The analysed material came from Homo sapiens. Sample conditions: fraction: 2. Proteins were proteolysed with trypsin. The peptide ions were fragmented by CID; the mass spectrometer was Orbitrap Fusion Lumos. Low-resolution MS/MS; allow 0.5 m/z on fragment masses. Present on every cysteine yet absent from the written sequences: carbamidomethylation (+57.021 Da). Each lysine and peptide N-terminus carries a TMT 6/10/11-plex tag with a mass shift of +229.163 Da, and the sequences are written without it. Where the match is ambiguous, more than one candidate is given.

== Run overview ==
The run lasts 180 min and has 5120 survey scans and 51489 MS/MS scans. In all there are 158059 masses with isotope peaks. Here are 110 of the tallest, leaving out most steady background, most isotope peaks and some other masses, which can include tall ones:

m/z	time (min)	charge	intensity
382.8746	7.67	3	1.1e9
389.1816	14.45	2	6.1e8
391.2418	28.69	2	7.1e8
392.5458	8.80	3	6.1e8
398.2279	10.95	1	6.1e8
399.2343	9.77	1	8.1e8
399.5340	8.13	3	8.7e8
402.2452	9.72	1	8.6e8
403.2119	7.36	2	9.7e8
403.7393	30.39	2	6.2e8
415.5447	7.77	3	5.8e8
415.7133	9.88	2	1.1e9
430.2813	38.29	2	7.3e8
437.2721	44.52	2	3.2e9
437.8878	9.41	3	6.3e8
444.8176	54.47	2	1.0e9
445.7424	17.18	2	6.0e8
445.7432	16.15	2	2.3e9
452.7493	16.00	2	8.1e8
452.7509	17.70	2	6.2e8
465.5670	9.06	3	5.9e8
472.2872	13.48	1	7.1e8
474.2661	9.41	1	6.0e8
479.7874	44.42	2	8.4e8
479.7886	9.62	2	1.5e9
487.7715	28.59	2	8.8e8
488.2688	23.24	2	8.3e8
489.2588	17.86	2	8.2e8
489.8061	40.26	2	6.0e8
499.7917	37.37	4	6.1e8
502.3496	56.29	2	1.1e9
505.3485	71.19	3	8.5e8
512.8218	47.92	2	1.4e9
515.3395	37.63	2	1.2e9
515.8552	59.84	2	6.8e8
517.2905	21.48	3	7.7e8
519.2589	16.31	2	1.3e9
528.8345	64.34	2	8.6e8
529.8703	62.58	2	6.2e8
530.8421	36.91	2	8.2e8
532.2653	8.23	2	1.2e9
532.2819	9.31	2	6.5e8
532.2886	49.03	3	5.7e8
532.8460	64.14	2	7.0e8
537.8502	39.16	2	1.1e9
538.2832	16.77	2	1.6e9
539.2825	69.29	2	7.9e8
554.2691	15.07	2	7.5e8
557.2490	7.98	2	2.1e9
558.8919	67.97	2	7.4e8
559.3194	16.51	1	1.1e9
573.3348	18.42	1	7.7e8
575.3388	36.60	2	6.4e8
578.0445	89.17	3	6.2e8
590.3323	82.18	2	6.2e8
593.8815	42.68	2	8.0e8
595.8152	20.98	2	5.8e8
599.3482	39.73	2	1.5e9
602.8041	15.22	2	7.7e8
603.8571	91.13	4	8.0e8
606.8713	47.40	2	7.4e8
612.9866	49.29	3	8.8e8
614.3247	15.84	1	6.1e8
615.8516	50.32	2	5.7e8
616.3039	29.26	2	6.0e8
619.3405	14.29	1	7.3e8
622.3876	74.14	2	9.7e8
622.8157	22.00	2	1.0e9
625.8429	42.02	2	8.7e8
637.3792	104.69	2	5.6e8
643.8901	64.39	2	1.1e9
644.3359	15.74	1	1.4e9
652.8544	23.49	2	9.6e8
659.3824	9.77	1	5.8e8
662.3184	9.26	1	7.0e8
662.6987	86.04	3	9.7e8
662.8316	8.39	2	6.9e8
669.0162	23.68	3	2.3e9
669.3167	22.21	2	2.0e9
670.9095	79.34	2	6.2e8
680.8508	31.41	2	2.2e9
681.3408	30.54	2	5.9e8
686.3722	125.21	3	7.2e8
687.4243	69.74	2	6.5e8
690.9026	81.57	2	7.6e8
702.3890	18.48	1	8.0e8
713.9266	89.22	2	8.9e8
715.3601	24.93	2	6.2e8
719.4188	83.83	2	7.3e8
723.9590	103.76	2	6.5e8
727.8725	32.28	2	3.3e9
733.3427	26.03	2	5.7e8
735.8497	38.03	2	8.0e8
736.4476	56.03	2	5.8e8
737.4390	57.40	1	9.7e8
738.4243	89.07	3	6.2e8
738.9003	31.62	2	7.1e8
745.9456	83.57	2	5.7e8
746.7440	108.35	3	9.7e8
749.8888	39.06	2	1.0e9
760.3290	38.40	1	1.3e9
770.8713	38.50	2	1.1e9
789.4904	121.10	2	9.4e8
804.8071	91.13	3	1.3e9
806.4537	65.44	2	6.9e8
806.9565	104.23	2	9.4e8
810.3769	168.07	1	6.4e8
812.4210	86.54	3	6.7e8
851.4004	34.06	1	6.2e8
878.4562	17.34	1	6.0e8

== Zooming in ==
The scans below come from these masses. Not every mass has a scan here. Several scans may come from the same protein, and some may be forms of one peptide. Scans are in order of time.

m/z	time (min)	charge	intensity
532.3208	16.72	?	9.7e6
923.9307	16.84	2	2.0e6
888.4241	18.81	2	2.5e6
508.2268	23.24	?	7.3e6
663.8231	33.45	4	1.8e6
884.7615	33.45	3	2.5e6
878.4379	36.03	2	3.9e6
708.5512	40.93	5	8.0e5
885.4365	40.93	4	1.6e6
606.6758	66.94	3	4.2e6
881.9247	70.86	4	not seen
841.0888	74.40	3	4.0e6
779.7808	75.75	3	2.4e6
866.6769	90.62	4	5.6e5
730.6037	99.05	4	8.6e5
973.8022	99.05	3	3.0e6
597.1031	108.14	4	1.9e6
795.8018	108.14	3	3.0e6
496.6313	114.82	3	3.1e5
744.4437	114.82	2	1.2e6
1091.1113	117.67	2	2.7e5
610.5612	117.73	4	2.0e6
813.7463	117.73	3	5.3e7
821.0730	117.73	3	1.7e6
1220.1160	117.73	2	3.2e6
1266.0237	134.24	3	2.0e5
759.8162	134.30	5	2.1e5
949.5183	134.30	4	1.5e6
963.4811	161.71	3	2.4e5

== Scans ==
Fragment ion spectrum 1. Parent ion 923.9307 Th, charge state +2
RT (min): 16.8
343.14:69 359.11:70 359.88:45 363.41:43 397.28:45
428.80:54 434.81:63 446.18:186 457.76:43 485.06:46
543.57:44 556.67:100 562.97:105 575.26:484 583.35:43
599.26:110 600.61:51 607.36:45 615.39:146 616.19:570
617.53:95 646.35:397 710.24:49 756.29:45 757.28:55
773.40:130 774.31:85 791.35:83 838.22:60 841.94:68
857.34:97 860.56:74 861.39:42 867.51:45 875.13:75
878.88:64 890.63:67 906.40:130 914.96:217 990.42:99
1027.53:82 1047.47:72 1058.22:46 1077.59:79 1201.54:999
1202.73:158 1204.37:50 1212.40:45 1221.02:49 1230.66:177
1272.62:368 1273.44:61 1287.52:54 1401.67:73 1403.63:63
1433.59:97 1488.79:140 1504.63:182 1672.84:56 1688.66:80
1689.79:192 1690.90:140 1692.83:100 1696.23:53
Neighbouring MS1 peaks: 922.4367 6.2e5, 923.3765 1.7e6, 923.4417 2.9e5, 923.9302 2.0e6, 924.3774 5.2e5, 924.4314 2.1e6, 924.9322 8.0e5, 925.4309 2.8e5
Call: ESEAPGGGCSSGGAAPAR (very high)
Source protein: Sodium- and chloride-dependent GABA transporter 3 (SLC6A11, P48066)
Fragment matches:
y3: 343.14
b1: 359.11
y4-NH3: 397.28
b2: 446.18
b3: 575.26
y7: 599.26
b4: 646.35
y9-NH3: 756.29
y9: 773.40
y9 iso1: 774.31
b7: 857.34
p-H2O^2+: 914.96
y11: 990.42
y12: 1047.47
y14: 1201.54
y14 iso1: 1202.73
y15: 1272.62
y15 iso1: 1273.44
b12-H2O: 1287.52
y16: 1401.67
b14: 1433.59
y17: 1488.79
b15: 1504.63
b17: 1672.84

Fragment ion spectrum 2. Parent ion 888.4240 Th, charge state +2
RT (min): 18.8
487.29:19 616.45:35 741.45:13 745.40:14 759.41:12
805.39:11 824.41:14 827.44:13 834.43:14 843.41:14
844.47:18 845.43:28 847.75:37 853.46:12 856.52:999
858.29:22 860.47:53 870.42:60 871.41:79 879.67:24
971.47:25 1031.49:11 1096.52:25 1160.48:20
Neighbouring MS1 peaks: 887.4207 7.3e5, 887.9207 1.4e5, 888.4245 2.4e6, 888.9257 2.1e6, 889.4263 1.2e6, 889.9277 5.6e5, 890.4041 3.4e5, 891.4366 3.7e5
Call: QENGM[Oxidation]PEEPATTAR (high)
Source protein: Serine/threonine-protein kinase PAK 4 (PAK4, O96013)
Fragment matches:
b2: 487.29
y6: 616.45
b5: 805.39
y8-H2O: 856.52
p-H2O^2+: 879.67
y9: 971.47
b7: 1031.49
b8: 1160.48

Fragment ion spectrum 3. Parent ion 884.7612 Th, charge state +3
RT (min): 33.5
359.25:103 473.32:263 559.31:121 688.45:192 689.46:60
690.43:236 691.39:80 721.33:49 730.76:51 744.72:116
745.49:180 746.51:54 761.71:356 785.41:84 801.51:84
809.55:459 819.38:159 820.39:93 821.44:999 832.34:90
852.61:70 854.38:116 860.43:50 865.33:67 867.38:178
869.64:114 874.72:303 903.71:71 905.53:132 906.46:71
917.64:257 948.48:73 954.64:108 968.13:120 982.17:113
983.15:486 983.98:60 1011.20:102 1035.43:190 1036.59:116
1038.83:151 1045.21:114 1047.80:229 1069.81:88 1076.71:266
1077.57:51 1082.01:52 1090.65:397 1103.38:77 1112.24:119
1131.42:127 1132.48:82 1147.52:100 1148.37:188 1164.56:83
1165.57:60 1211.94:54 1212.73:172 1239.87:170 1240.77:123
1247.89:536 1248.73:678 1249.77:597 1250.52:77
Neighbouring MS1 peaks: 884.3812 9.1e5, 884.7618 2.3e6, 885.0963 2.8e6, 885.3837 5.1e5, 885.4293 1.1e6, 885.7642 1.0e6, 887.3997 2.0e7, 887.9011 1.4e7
Call: EAEEGCPEKESEEGCPK (very high)
Source protein: 17S U2 SnRNP complex component HTATSF1 (HTATSF1, O43719)
Fragment matches:
b1: 359.25
y2: 473.32
b3: 559.31
b4: 688.45
b4 iso1: 689.46
y4: 690.43
y4 iso1: 691.39
y9^2+: 761.71
b10^2+: 809.55
y5: 819.38
y5 iso1: 820.39
y11^2+: 874.72
b6: 905.53
b6 iso1: 906.46
b12^2+: 917.64
y6: 948.48
y12^2+: 954.64
b13^2+: 982.17
y13^2+: 983.15
y7: 1035.43
y7 iso1: 1036.59
y14^2+: 1047.80
b15^2+: 1090.65
y15^2+: 1112.24
b8: 1131.42
b8 iso1: 1132.48
y16^2+ or y8-NH3: 1147.52
y8: 1164.56
y8 iso1: 1165.57

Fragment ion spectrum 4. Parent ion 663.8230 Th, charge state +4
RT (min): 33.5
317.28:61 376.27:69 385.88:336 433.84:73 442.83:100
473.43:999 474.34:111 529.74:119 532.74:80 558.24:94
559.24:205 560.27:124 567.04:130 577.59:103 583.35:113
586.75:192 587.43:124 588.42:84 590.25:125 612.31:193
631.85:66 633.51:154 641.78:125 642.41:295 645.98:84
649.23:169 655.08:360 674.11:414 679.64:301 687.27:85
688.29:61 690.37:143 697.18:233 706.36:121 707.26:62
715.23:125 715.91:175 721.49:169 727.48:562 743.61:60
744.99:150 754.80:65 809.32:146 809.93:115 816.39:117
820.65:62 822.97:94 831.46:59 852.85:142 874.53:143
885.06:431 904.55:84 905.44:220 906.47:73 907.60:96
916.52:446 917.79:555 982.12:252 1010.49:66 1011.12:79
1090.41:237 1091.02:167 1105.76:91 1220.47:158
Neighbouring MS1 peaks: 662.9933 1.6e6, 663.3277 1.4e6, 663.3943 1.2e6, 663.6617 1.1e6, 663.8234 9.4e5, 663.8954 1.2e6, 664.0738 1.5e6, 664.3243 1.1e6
The same neutral mass as scan 3, at another charge and at about the same time. Shared peaks include that scan's b6, b10^2+, b12^2+, b13^2+, b15^2+, y2, y4 and y11^2+.
Call: EAEEGCPEKESEEGCPK (very high)
Source protein: 17S U2 SnRNP complex component HTATSF1 (HTATSF1, O43719)
Fragment matches:
y3^2+: 317.28
y1: 376.27
y2: 473.43
y2 iso1: 474.34
b3: 559.24
y3: 633.51
y4: 690.37
b5-H2O: 727.48
b9^2+: 744.99
b10^2+: 809.32
b11^2+: 852.85
y11^2+: 874.53
b6: 905.44
b6 iso1: 906.47
b12^2+: 917.79
b13^2+: 982.12
b14^2+: 1010.49
b15^2+: 1090.41

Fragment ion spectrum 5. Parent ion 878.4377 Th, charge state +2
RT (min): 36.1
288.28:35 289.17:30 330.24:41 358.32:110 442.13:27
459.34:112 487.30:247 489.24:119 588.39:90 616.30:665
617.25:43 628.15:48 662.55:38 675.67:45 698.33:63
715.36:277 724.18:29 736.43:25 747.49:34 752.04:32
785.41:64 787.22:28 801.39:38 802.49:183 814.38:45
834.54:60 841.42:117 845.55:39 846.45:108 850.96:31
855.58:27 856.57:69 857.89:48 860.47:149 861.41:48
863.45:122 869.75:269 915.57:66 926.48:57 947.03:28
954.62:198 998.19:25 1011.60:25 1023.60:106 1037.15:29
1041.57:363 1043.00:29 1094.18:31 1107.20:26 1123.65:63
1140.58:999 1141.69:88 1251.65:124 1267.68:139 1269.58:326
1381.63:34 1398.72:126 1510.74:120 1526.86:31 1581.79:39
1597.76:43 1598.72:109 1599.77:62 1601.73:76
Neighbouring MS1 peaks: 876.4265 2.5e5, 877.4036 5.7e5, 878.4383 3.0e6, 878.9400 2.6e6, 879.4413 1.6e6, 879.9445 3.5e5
Call: QEEPQLSPENEAR (very high)
Source protein: Transcription factor CP2-like protein 1 (TFCP2L1, Q9NZI6)
Fragment matches:
a1: 330.24
b1 or y6^2+: 358.32
a2: 459.34
b2: 487.30
y4: 489.24
a3: 588.39
b3: 616.30
b3 iso1: 617.25
y6-NH3: 698.33
y6: 715.36
y7-NH3: 785.41
y7: 802.49
b5: 841.42
p-H2O^2+: 869.75
y8: 915.57
a6: 926.48
b6: 954.62
b7-H2O: 1023.60
b7: 1041.57
y10-NH3: 1123.65
y10: 1140.58
y10 iso1: 1141.69
y11-H2O: 1251.65
b9: 1267.68
y11: 1269.58
y12: 1398.72
b11: 1510.74
b12: 1581.79

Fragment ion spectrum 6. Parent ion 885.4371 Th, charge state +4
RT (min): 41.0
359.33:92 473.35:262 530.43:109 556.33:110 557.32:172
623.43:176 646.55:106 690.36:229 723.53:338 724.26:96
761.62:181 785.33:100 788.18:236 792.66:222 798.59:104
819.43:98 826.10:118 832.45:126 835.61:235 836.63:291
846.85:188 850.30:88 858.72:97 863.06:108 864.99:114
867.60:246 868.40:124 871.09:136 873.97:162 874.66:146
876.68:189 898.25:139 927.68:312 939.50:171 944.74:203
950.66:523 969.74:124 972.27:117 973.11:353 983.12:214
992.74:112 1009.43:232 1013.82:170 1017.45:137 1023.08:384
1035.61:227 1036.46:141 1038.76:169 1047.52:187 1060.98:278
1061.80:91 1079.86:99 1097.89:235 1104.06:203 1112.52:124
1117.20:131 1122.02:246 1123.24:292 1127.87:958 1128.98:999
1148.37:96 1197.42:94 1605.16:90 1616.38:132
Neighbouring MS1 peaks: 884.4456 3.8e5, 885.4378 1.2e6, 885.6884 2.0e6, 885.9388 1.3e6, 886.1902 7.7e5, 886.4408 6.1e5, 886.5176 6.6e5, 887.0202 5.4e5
Compared with scan 4, this peptide measures about 886.46 Da heavier. Recurring here: scan 4's y2, y4 and y11^2+.
Call: ESSPEKEAEEGCPEKESEEGCPK (very high)
Source protein: 17S U2 SnRNP complex component HTATSF1 (HTATSF1, O43719)
Fragment matches:
b1 or y1-NH3: 359.33
y2: 473.35
b7^2+: 623.43
y4: 690.36
b9^2+: 723.53
y9^2+: 761.62
b10^2+: 788.18
b15^3+: 792.66
y5: 819.43
y10^2+: 826.10
b16^3+: 835.61
y11^2+: 874.66
y18^3+: 927.68
b19^3+: 950.66
b20^3+: 969.74
y13^2+: 983.12
b14^2+: 1009.43
b21^3+: 1023.08
y7: 1035.61
y7 iso1: 1036.46
y14^2+: 1047.52
y22^3+: 1060.98
y15^2+: 1112.52

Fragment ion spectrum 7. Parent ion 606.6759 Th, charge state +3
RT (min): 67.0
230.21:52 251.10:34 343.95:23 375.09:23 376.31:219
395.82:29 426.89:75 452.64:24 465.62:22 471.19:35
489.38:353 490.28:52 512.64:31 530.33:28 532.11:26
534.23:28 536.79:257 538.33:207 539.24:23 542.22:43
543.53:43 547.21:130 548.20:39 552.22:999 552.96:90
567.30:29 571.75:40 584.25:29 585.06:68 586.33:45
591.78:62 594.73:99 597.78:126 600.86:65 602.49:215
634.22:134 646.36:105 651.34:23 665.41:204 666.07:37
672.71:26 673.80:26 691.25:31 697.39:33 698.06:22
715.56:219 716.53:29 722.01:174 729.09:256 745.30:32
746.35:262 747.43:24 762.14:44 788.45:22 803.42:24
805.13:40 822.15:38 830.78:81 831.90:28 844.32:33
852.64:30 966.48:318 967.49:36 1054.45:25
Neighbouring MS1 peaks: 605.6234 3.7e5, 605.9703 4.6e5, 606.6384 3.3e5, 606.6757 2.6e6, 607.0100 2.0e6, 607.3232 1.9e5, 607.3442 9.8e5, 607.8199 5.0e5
Call: AESNDGYHIILK (very high)
Source protein: Transcription factor CP2-like protein 1 (TFCP2L1, Q9NZI6)
Fragment matches:
y1: 376.31
y2: 489.38
y2 iso1: 490.28
y7^2+: 536.79
b8^2+: 552.22
y8^2+: 594.73
y3: 602.49
b10^2+: 665.41
y4: 715.56
y4 iso1: 716.53
b11^2+: 722.01
b5: 746.35
b5 iso1: 747.43
b6: 803.42
y5: 852.64
b7: 966.48
b7 iso1: 967.49

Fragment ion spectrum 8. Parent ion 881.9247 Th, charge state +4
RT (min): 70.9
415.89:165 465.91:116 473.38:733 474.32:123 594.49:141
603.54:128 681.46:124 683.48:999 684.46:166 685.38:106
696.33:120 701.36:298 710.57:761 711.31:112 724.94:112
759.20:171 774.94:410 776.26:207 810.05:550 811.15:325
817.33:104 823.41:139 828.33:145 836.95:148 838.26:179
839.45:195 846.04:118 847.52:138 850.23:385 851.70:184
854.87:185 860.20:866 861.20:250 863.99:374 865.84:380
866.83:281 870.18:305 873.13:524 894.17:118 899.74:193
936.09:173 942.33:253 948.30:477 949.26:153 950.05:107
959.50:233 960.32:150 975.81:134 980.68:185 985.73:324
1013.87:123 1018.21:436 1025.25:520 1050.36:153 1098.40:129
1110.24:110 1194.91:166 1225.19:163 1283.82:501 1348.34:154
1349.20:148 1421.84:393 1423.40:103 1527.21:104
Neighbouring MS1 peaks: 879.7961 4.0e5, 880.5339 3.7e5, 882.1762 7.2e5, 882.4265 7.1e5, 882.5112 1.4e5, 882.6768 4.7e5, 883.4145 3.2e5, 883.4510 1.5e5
Call: TREEEEDSTIEASDQVSDDTVEM[Oxidation]PLPK (high)
Source protein: Nucleoprotein TPR (TPR, P12270)
Fragment matches:
y5^2+: 415.89
y2: 473.38
y2 iso1: 474.32
b8^2+: 603.54
y4: 683.48
y4 iso1: 684.46
b10^2+: 710.57
b11^2+: 774.94
y6: 959.50
y6 iso1: 960.32
b15^2+: 975.81
b16^2+: 1025.25
y18^2+: 1110.24
b20-H2O^2+: 1225.19
b21^2+: 1283.82
b22^2+: 1348.34
b23^2+: 1421.84

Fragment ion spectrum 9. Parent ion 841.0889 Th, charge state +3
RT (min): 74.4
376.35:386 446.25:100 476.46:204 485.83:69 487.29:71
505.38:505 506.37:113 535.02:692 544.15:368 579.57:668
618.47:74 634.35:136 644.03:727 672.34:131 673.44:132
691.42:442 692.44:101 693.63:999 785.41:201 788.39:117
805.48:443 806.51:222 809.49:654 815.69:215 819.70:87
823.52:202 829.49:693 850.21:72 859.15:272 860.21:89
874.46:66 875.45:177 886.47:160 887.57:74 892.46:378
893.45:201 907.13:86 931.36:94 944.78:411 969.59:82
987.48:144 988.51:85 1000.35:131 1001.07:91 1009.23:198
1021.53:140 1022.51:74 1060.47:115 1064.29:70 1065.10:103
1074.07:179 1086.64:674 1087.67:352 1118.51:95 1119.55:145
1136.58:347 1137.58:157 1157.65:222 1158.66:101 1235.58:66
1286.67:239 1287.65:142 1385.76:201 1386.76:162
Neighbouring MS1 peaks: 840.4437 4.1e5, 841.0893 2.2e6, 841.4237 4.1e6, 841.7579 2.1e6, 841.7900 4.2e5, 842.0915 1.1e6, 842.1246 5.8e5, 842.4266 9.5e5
Call: SEPELTTVAEVDESNGEEK (very high)
Source protein: Pleckstrin homology domain-containing family A member 5 (PLEKHA5, Q9HAU0)
Fragment matches:
y1: 376.35
b2: 446.25
y2-H2O: 487.29
y2: 505.38
y2 iso1: 506.37
b9^2+: 579.57
y9^2+: 618.47
y3: 634.35
b10^2+: 644.03
b4: 672.34
y4-H2O: 673.44
y4: 691.42
y4 iso1: 692.44
b11^2+: 693.63
b5: 785.41
y5-NH3: 788.39
y5: 805.48
y5 iso1: 806.51
b13^2+: 815.69
b14-H2O^2+: 850.21
b14^2+: 859.15
y6-H2O: 874.46
y6-NH3: 875.45
b6: 886.47
b6 iso1: 887.57
y6: 892.46
y6 iso1: 893.45
b15-H2O^2+: 907.13
b16^2+: 944.78
b7-H2O: 969.59
b7: 987.48
b7 iso1: 988.51
b17^2+: 1009.23
y7: 1021.53
y7 iso1: 1022.51
b8: 1086.64
b8 iso1: 1087.67
y8-H2O: 1118.51
y8-NH3: 1119.55
y8: 1136.58
y8 iso1: 1137.58
b9: 1157.65
b9 iso1: 1158.66
y9: 1235.58
b10: 1286.67
b10 iso1: 1287.65
b11: 1385.76
b11 iso1: 1386.76

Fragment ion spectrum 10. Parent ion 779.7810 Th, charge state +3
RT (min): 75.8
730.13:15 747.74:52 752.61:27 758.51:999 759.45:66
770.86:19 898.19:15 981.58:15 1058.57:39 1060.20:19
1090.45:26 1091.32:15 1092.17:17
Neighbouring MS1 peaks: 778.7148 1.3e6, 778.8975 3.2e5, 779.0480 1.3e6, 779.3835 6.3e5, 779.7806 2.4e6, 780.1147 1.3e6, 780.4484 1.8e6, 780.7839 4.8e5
Call: AIESM[Oxidation]EQQLSELKK (low)
Source protein: Nucleoprotein TPR (TPR, P12270), if the peptide is right
Fragment matches: -

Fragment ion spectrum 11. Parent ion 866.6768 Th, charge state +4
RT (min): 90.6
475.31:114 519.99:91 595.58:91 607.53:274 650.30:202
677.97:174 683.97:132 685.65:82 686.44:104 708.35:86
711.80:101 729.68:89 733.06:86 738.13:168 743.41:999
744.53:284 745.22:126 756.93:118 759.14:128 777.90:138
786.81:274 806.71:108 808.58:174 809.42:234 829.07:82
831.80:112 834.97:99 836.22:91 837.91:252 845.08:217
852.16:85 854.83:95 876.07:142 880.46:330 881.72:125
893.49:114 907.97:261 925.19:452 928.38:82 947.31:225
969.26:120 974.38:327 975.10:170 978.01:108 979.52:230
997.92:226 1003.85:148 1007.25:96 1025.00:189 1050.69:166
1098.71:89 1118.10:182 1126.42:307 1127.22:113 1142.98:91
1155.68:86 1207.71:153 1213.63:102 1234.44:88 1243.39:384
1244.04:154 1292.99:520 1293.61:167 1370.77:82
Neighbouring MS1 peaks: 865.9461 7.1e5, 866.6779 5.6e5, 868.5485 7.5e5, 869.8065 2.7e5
Call: ERPISMINEASNYNVTSDYAVHPMSPVGR (high)
Source protein: Pleckstrin homology domain-containing family A member 5 (PLEKHA5, Q9HAU0)
Fragment matches:
y11^2+: 607.53
b4-NH3 or y13^2+: 708.35
b11^2+: 729.68
y7: 743.41
y7 iso1: 744.53
y14^2+: 759.14
y15^2+: 808.58
y8: 880.46
b14^2+: 925.19
y17^2+: 947.31
b15^2+: 974.38
y9: 979.52
y18^2+: 1003.85
b16^2+: 1025.00
y10: 1050.69
b18^2+: 1126.42
b19^2+: 1207.71
y11: 1213.63
b20^2+: 1243.39
b21^2+: 1292.99
b10: 1370.77

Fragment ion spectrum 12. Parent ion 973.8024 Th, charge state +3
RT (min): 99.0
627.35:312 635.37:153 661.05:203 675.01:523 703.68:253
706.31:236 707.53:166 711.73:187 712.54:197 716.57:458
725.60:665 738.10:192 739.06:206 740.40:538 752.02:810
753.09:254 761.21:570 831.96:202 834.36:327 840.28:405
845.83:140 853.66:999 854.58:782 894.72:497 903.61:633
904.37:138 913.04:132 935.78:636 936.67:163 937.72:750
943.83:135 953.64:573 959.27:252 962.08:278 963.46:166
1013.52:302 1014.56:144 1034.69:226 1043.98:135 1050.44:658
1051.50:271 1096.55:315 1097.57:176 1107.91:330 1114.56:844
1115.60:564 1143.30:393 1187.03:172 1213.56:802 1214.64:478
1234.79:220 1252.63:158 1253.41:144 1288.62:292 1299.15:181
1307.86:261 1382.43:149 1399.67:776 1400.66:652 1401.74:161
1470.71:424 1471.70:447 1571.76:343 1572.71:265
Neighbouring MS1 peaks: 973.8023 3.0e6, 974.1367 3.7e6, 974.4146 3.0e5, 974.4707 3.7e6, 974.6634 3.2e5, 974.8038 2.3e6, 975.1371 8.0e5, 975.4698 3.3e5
Call: DAPNLICTPHTAWYSEQASLEMR (very high)
Source protein: C-terminal-binding protein 2 (CTBP2, P56545)
Fragment matches:
b4: 627.35
y5: 635.37
b10^2+: 675.01
y6: 706.31
b11^2+: 725.60
b5: 740.40
b12^2+: 761.21
y7: 834.36
b6 or b13^2+: 853.66
y15^2+: 903.61
b14^2+: 935.78
y8: 963.46
b7: 1013.52
b7 iso1: 1014.56
b16^2+: 1043.98
y9: 1050.44
y9 iso1: 1051.50
b8-H2O: 1096.55
b17^2+: 1107.91
b8: 1114.56
b8 iso1: 1115.60
b18^2+: 1143.30
b19^2+: 1187.03
y10: 1213.56
y10 iso1: 1214.64
y21^2+: 1252.63
b21^2+: 1307.86
y11: 1399.67
y11 iso1: 1400.66
y12: 1470.71
y12 iso1: 1471.70
y13: 1571.76
y13 iso1: 1572.71

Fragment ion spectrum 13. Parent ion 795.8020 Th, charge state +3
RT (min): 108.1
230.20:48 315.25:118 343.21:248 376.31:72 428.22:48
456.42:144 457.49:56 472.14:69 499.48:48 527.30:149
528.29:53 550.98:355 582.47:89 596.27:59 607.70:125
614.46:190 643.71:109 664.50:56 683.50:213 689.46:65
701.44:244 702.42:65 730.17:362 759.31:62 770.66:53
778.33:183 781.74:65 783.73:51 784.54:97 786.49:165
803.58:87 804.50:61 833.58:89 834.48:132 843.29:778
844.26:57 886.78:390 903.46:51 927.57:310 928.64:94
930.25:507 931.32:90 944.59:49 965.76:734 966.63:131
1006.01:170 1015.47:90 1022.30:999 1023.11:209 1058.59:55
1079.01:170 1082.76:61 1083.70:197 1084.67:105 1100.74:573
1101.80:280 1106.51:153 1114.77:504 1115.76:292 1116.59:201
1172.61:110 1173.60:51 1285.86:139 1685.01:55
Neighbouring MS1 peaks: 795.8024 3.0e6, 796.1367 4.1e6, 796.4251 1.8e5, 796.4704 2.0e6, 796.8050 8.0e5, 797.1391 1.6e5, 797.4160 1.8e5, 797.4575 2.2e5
Call: IIASSPEMNLPTVSALRK (very high)
Source protein: Pyrroline-5-carboxylate reductase 2 (PYCR2, Q96C36)
Fragment matches:
a1: 315.25
b1: 343.21
y1: 376.31
a2: 428.22
b2: 456.42
b2 iso1: 457.49
a3: 499.48
b3: 527.30
b3 iso1: 528.29
y8^2+: 550.98
y9^2+: 607.70
b4: 614.46
b10^2+: 643.71
y10^2+: 664.50
b5: 701.44
b5 iso1: 702.42
y11^2+: 730.17
y5-NH3: 786.49
y5: 803.58
y13-NH3^2+ or y13-H2O^2+: 834.48
y13^2+: 843.29
y14^2+: 886.78
b7 or b16^2+: 927.57
y15^2+: 930.25
y16^2+: 965.76
b17^2+: 1006.01
y17^2+: 1022.30
b8: 1058.59
y8-H2O: 1082.76
y8-NH3: 1083.70
y8-NH3 iso1: 1084.67
y8: 1100.74
y8 iso1: 1101.80
b9: 1172.61
b9 iso1: 1173.60
b10: 1285.86
y13: 1685.01

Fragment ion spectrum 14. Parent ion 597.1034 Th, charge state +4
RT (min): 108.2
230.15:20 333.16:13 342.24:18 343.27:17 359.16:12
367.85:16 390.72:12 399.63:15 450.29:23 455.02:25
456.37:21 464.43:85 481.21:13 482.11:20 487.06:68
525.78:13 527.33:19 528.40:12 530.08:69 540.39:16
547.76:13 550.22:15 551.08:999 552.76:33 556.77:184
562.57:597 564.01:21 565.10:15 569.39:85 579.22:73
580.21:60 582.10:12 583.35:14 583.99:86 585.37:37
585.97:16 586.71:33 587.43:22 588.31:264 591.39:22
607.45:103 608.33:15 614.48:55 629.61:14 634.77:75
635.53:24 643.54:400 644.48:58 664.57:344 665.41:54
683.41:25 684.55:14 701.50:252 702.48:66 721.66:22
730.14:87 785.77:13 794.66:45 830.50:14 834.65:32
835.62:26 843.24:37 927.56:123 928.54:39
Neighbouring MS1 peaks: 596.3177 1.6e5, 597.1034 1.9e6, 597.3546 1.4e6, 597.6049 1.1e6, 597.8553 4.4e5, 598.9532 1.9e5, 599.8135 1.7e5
Same neutral mass as scan 13, in a different charge state and at about the same time. Shared peaks include scan 13's b4, b5, b10^2+, y8^2+, y9^2+, y10^2+, y11^2+ and y13^2+.
Call: IIASSPEMNLPTVSALRK (very high)
Source protein: Pyrroline-5-carboxylate reductase 2 (PYCR2, Q96C36)
Fragment matches:
b2: 456.37
b7^2+: 464.43
y8^2+: 551.08
y13^3+: 562.57
y9^2+: 607.45
b4: 614.48
b10^2+: 643.54
y10^2+: 664.57
b5: 701.50
b5 iso1: 702.48
y11^2+: 730.14
y12^2+: 794.66
y13^2+: 843.24
b7 or b16^2+: 927.56

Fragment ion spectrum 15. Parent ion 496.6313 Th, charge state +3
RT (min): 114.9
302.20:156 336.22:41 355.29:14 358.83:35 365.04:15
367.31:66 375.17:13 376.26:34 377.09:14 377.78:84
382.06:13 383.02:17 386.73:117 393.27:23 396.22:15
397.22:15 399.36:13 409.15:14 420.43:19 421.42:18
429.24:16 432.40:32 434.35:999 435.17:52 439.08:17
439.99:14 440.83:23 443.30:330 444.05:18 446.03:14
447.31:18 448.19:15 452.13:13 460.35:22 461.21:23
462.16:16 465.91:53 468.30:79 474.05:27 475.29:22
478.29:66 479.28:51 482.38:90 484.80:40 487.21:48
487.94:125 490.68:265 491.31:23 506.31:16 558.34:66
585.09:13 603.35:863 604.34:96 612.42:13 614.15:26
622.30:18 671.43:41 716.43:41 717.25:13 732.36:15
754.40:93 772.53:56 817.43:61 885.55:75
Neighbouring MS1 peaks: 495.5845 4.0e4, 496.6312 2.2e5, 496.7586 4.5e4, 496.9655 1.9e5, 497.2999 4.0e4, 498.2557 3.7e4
Call: SAGILTLPIMSR (very high)
Source protein: Glycerophosphocholine phosphodiesterase GPCPD1 (GPCPD1, Q9NPB8)
Fragment matches:
y5^2+: 302.20
y6^2+: 358.83
b6-H2O^2+: 377.78
b6^2+: 386.73
y3: 393.27
b7-H2O^2+: 434.35
b7^2+: 443.30
y8^2+: 465.91
p-H2O^3+: 490.68
b4: 558.34
y5: 603.35
y5 iso1: 604.34
b5: 671.43
y6: 716.43
y6 iso1: 717.25
b6-H2O: 754.40
b6: 772.53
y7: 817.43
b7: 885.55

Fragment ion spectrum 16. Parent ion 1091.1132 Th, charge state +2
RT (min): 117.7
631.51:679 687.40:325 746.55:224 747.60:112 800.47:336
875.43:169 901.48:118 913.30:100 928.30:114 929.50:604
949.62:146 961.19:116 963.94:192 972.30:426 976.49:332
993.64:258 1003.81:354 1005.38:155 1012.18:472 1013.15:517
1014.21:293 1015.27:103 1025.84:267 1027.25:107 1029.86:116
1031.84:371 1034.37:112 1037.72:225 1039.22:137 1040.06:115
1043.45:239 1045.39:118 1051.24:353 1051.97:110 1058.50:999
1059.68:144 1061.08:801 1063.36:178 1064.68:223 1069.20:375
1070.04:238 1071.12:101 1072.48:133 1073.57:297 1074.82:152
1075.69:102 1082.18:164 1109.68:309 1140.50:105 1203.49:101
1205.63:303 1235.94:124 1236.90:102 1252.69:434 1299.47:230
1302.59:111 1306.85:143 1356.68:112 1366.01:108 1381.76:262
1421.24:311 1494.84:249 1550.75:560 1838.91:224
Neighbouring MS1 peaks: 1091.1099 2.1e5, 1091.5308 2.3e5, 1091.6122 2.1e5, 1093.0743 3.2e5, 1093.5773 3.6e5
Call: LSQELEYLTEDVKR (very high)
Source protein: Nucleoprotein TPR (TPR, P12270)
Fragment matches:
y3: 631.51
b4: 687.40
y4: 746.55
y4 iso1: 747.60
b5: 800.47
y5: 875.43
a6: 901.48
b6: 929.50
y6: 976.49
p-H2O^2+: 1082.18
b8: 1205.63
y8: 1252.69
b9: 1306.85
y9: 1381.76
y10: 1494.84
b11: 1550.75
y13: 1838.91

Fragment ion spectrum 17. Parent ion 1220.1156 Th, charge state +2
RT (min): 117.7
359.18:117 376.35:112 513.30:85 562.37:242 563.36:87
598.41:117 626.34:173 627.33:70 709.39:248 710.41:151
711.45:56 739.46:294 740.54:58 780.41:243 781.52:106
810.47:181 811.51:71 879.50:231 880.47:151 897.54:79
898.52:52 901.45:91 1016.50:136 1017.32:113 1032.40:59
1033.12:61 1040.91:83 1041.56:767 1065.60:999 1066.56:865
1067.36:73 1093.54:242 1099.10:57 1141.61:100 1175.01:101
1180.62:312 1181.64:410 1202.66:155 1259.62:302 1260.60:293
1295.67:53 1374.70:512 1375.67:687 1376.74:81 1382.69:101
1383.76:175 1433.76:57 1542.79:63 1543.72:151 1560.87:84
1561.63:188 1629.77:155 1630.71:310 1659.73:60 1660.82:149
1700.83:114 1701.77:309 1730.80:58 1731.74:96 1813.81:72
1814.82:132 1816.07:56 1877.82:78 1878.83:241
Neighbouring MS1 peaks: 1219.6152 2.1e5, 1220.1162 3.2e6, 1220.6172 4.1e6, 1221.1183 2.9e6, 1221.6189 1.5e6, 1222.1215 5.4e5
Call: EPGLLASCSDDGEVAFWK (very high)
Source protein: Probable cytosolic iron-sulfur protein assembly protein CIAO1 (CIAO1, O76071)
Fragment matches:
b1: 359.18
y1: 376.35
b3: 513.30
y2: 562.37
y2 iso1: 563.36
a4: 598.41
b4: 626.34
b4 iso1: 627.33
y3: 709.39
b5: 739.46
b5 iso1: 740.54
y4: 780.41
y4 iso1: 781.52
b6: 810.47
b6 iso1: 811.51
y5 or b7-H2O: 879.50
b7: 897.54
b7 iso1: 898.52
y17^2+: 1040.91
y7: 1065.60
y8: 1180.62
b10: 1259.62
b10 iso1: 1260.60
y9: 1295.67
b11: 1374.70
y10: 1382.69
y12: 1629.77
b14: 1659.73
y13: 1700.83
b15: 1730.80
y14: 1813.81
b16: 1877.82

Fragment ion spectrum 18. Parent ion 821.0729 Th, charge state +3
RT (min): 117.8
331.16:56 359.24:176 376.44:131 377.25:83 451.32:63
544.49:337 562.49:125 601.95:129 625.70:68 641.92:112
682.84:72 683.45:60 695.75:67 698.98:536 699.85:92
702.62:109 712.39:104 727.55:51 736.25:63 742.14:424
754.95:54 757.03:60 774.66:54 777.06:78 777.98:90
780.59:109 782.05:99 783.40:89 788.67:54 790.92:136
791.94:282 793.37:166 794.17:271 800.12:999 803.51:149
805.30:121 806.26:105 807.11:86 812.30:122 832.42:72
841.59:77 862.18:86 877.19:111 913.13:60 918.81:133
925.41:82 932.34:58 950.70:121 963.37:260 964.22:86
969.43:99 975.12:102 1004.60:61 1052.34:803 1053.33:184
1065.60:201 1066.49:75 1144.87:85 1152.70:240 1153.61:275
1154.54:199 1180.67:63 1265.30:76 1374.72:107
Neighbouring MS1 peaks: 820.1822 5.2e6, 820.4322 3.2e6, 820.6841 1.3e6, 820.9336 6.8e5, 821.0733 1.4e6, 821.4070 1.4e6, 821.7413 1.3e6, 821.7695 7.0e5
Call: unidentified

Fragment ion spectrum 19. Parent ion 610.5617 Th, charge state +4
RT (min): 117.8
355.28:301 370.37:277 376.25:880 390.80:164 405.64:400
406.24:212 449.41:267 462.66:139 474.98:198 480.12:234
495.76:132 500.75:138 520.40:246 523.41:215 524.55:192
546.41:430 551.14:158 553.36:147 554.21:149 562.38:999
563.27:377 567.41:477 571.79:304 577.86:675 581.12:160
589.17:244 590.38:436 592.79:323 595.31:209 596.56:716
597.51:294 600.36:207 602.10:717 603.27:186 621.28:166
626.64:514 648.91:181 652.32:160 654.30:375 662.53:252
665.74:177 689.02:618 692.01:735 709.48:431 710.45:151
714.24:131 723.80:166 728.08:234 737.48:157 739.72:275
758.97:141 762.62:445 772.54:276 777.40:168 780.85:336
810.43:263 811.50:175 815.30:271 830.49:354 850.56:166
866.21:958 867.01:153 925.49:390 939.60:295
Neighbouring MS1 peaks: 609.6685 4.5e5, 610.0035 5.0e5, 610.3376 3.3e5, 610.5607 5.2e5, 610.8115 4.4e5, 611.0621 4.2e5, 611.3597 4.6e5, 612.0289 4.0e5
The same neutral mass as scan 17, in a different charge state and at about the same time. Recurring here: that scan's b6, y1, y2 and y3.
Call: EPGLLASCSDDGEVAFWK (very high)
Source protein: Probable cytosolic iron-sulfur protein assembly protein CIAO1 (CIAO1, O76071)
Fragment matches:
y1: 376.25
y2: 562.38
y2 iso1: 563.27
y10^2+: 692.01
y3: 709.48
y3 iso1: 710.45
b13^2+: 780.85
b6: 810.43
b6 iso1: 811.50
b14^2+: 830.49
b15^2+: 866.21
b16^2+: 939.60

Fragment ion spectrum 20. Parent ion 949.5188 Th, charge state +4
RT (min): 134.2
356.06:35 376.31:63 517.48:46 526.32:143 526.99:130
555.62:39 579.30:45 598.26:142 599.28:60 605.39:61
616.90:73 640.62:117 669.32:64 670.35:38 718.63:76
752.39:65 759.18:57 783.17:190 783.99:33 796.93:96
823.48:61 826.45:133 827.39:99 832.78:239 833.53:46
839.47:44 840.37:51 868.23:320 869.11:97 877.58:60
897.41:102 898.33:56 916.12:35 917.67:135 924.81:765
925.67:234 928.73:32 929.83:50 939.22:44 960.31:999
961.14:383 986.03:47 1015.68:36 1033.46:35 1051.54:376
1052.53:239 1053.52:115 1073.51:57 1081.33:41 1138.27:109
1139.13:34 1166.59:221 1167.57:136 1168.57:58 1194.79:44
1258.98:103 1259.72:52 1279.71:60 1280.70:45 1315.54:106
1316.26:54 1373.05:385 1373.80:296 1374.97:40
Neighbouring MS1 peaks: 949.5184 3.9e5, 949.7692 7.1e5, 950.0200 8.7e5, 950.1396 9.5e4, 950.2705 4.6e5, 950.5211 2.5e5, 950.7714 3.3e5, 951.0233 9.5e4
Call: KGPAPELQGVEVALAPEELELDPMAM[Oxidation]TQK (very high)
Source protein: Splicing factor 3B subunit 2 (SF3B2, Q13435)
Fragment matches:
y1: 376.31
y7^2+: 526.32
y3: 605.39
b8^2+ or y9^2+: 640.62
b10^2+: 718.63
y4: 752.39
b11^2+: 783.17
y5: 823.48
b12^2+: 832.78
b13^2+: 868.23
b14^2+: 924.81
y14^2+: 939.22
b15^2+: 960.31
y7-H2O: 1033.46
y7: 1051.54
y7 iso1: 1052.53
y8: 1166.59
y8 iso1: 1167.57
b20^2+ or y21^2+: 1258.98
b21^2+: 1315.54
b22^2+: 1373.05

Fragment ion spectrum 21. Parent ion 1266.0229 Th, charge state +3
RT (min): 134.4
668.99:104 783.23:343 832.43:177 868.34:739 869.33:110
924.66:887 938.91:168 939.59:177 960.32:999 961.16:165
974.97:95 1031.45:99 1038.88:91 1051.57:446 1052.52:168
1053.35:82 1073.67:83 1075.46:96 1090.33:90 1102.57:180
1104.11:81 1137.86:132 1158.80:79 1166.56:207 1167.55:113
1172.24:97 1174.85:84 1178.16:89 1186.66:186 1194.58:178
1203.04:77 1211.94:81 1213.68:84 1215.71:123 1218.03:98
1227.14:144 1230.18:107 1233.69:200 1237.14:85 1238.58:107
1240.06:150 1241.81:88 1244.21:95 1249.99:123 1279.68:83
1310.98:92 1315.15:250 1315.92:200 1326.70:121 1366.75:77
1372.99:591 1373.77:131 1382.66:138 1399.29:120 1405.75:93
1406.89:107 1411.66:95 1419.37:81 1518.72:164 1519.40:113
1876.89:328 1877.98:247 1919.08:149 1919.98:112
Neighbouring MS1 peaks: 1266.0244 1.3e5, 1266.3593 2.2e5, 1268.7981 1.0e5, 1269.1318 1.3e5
Call: KGPAPELQGVEVALAPEELELDPMAM[Oxidation]TQK isolated at M+1 (low); alternatively KGPAPELQGVEVALAPEELELDPM[Oxidation]AMTQK isolated at M+1 (low)
Source protein: Splicing factor 3B subunit 2 (SF3B2, Q13435)
Fragment matches for the first candidate:
b9^2+: 668.99
b11^2+: 783.23
b12^2+: 832.43
b13^2+: 868.34
b14^2+: 924.66
y14^2+: 938.91
b15^2+: 960.32
y15^2+: 974.97
y16^2+: 1031.45
y7: 1051.57
y7 iso1: 1052.52
b18^2+: 1137.86
y8: 1166.56
y8 iso1: 1167.55
b19^2+: 1194.58
y20^2+: 1230.18
y9 or b8: 1279.68
b21^2+: 1315.15
b22^2+: 1372.99
y14: 1876.89
y14 iso1: 1877.98
b15: 1919.08
b15 iso1: 1919.98

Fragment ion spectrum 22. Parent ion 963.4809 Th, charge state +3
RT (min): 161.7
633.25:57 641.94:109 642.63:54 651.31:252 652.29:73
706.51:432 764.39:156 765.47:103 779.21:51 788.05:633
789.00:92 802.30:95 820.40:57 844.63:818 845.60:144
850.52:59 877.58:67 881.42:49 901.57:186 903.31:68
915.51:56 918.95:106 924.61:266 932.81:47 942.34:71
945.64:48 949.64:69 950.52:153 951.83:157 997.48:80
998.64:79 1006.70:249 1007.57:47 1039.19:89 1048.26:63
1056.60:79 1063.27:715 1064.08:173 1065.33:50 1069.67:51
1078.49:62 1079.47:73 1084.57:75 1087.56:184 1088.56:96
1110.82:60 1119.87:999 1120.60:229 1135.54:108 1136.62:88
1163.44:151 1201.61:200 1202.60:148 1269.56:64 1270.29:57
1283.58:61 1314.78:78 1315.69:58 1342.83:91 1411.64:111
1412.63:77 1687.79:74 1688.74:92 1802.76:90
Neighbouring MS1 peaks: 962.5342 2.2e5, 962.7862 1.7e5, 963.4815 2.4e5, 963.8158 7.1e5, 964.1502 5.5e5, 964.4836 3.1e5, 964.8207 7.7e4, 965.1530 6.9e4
Call: IDQSEFEGFEYINPLLLSTEESV (high)
Source protein: Protein kinase C zeta type (PRKCZ, Q05513)
Fragment matches:
y6-H2O: 633.25
b9^2+: 641.94
y6: 651.31
y6 iso1: 652.29
b10^2+: 706.51
y7: 764.39
b11^2+: 788.05
b5: 802.30
b12^2+: 844.63
y8: 877.58
b13^2+: 901.57
b15-H2O^2+: 997.48
b15^2+: 1006.70
b16^2+: 1063.27
b7: 1078.49
y10: 1087.56
y10 iso1: 1088.56
b17^2+: 1119.87
b8: 1135.54
b8 iso1: 1136.62
b18^2+: 1163.44
y11: 1201.61
y11 iso1: 1202.60
y12: 1314.78
y12 iso1: 1315.69
b21^2+: 1342.83
b10: 1411.64
b10 iso1: 1412.63
b12: 1687.79
b12 iso1: 1688.74

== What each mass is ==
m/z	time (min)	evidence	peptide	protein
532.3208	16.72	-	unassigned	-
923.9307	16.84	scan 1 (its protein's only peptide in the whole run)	ESEAPGGGCSSGGAAPAR	SLC6A11 (rests on one peptide)
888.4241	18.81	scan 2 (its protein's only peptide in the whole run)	QENGM[Oxidation]PEEPATTAR	PAK4 (rests on one peptide)
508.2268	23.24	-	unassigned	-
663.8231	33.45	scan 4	EAEEGCPEKESEEGCPK	HTATSF1
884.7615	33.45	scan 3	EAEEGCPEKESEEGCPK	HTATSF1
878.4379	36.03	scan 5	QEEPQLSPENEAR	TFCP2L1
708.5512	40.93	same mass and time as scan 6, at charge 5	ESSPEKEAEEGCPEKESEEGCPK	HTATSF1
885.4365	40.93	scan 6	ESSPEKEAEEGCPEKESEEGCPK	HTATSF1
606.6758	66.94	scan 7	AESNDGYHIILK	TFCP2L1
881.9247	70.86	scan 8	TREEEEDSTIEASDQVSDDTVEM[Oxidation]PLPK	TPR
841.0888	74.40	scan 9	SEPELTTVAEVDESNGEEK	PLEKHA5
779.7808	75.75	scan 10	AIESM[Oxidation]EQQLSELKK (uncertain)	TPR, if the peptide is right
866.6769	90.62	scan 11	ERPISMINEASNYNVTSDYAVHPMSPVGR	PLEKHA5
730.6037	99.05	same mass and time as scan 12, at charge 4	DAPNLICTPHTAWYSEQASLEMR	CTBP2
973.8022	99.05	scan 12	DAPNLICTPHTAWYSEQASLEMR	CTBP2
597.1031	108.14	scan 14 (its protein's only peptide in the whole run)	IIASSPEMNLPTVSALRK	PYCR2 (rests on one peptide)
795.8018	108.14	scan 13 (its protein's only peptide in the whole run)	IIASSPEMNLPTVSALRK	PYCR2 (rests on one peptide)
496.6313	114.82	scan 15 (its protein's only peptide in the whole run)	SAGILTLPIMSR	GPCPD1 (rests on one peptide)
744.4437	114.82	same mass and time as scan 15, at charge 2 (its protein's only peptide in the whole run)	SAGILTLPIMSR	GPCPD1 (rests on one peptide)
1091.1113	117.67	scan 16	LSQELEYLTEDVKR	TPR
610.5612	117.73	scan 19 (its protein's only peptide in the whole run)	EPGLLASCSDDGEVAFWK	CIAO1 (rests on one peptide)
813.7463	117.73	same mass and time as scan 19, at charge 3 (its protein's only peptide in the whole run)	EPGLLASCSDDGEVAFWK	CIAO1 (rests on one peptide)
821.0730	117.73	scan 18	unassigned	-
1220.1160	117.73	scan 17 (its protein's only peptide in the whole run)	EPGLLASCSDDGEVAFWK	CIAO1 (rests on one peptide)
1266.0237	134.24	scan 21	KGPAPELQGVEVALAPEELELDPMAM[Oxidation]TQK isolated at M+1 (site uncertain)	SF3B2
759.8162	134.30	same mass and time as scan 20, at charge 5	KGPAPELQGVEVALAPEELELDPMAM[Oxidation]TQK	SF3B2
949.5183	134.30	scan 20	KGPAPELQGVEVALAPEELELDPMAM[Oxidation]TQK	SF3B2
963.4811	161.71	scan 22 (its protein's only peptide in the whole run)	IDQSEFEGFEYINPLLLSTEESV	PRKCZ (rests on one peptide)

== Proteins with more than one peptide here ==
- Scans 3, 4 and 6: 2 peptides of 17S U2 SnRNP complex component HTATSF1 (HTATSF1, O43719). These scans cover residues 451-473 of its 755 residues.
- Scans 5 and 7: 2 peptides of Transcription factor CP2-like protein 1 (TFCP2L1, Q9NZI6). These scans cover residues 31-43 and 465-476 of its 479 residues.
- Scans 8 and 16: 2 peptides of Nucleoprotein TPR (TPR, P12270). These scans cover residues 134-147 and 1831-1857 of its 2363 residues. Scan 10 may belong here too.
- Scans 9 and 11: 2 peptides of Pleckstrin homology domain-containing family A member 5 (PLEKHA5, Q9HAU0). These scans cover residues 116-144 and 809-827 of its 1116 residues.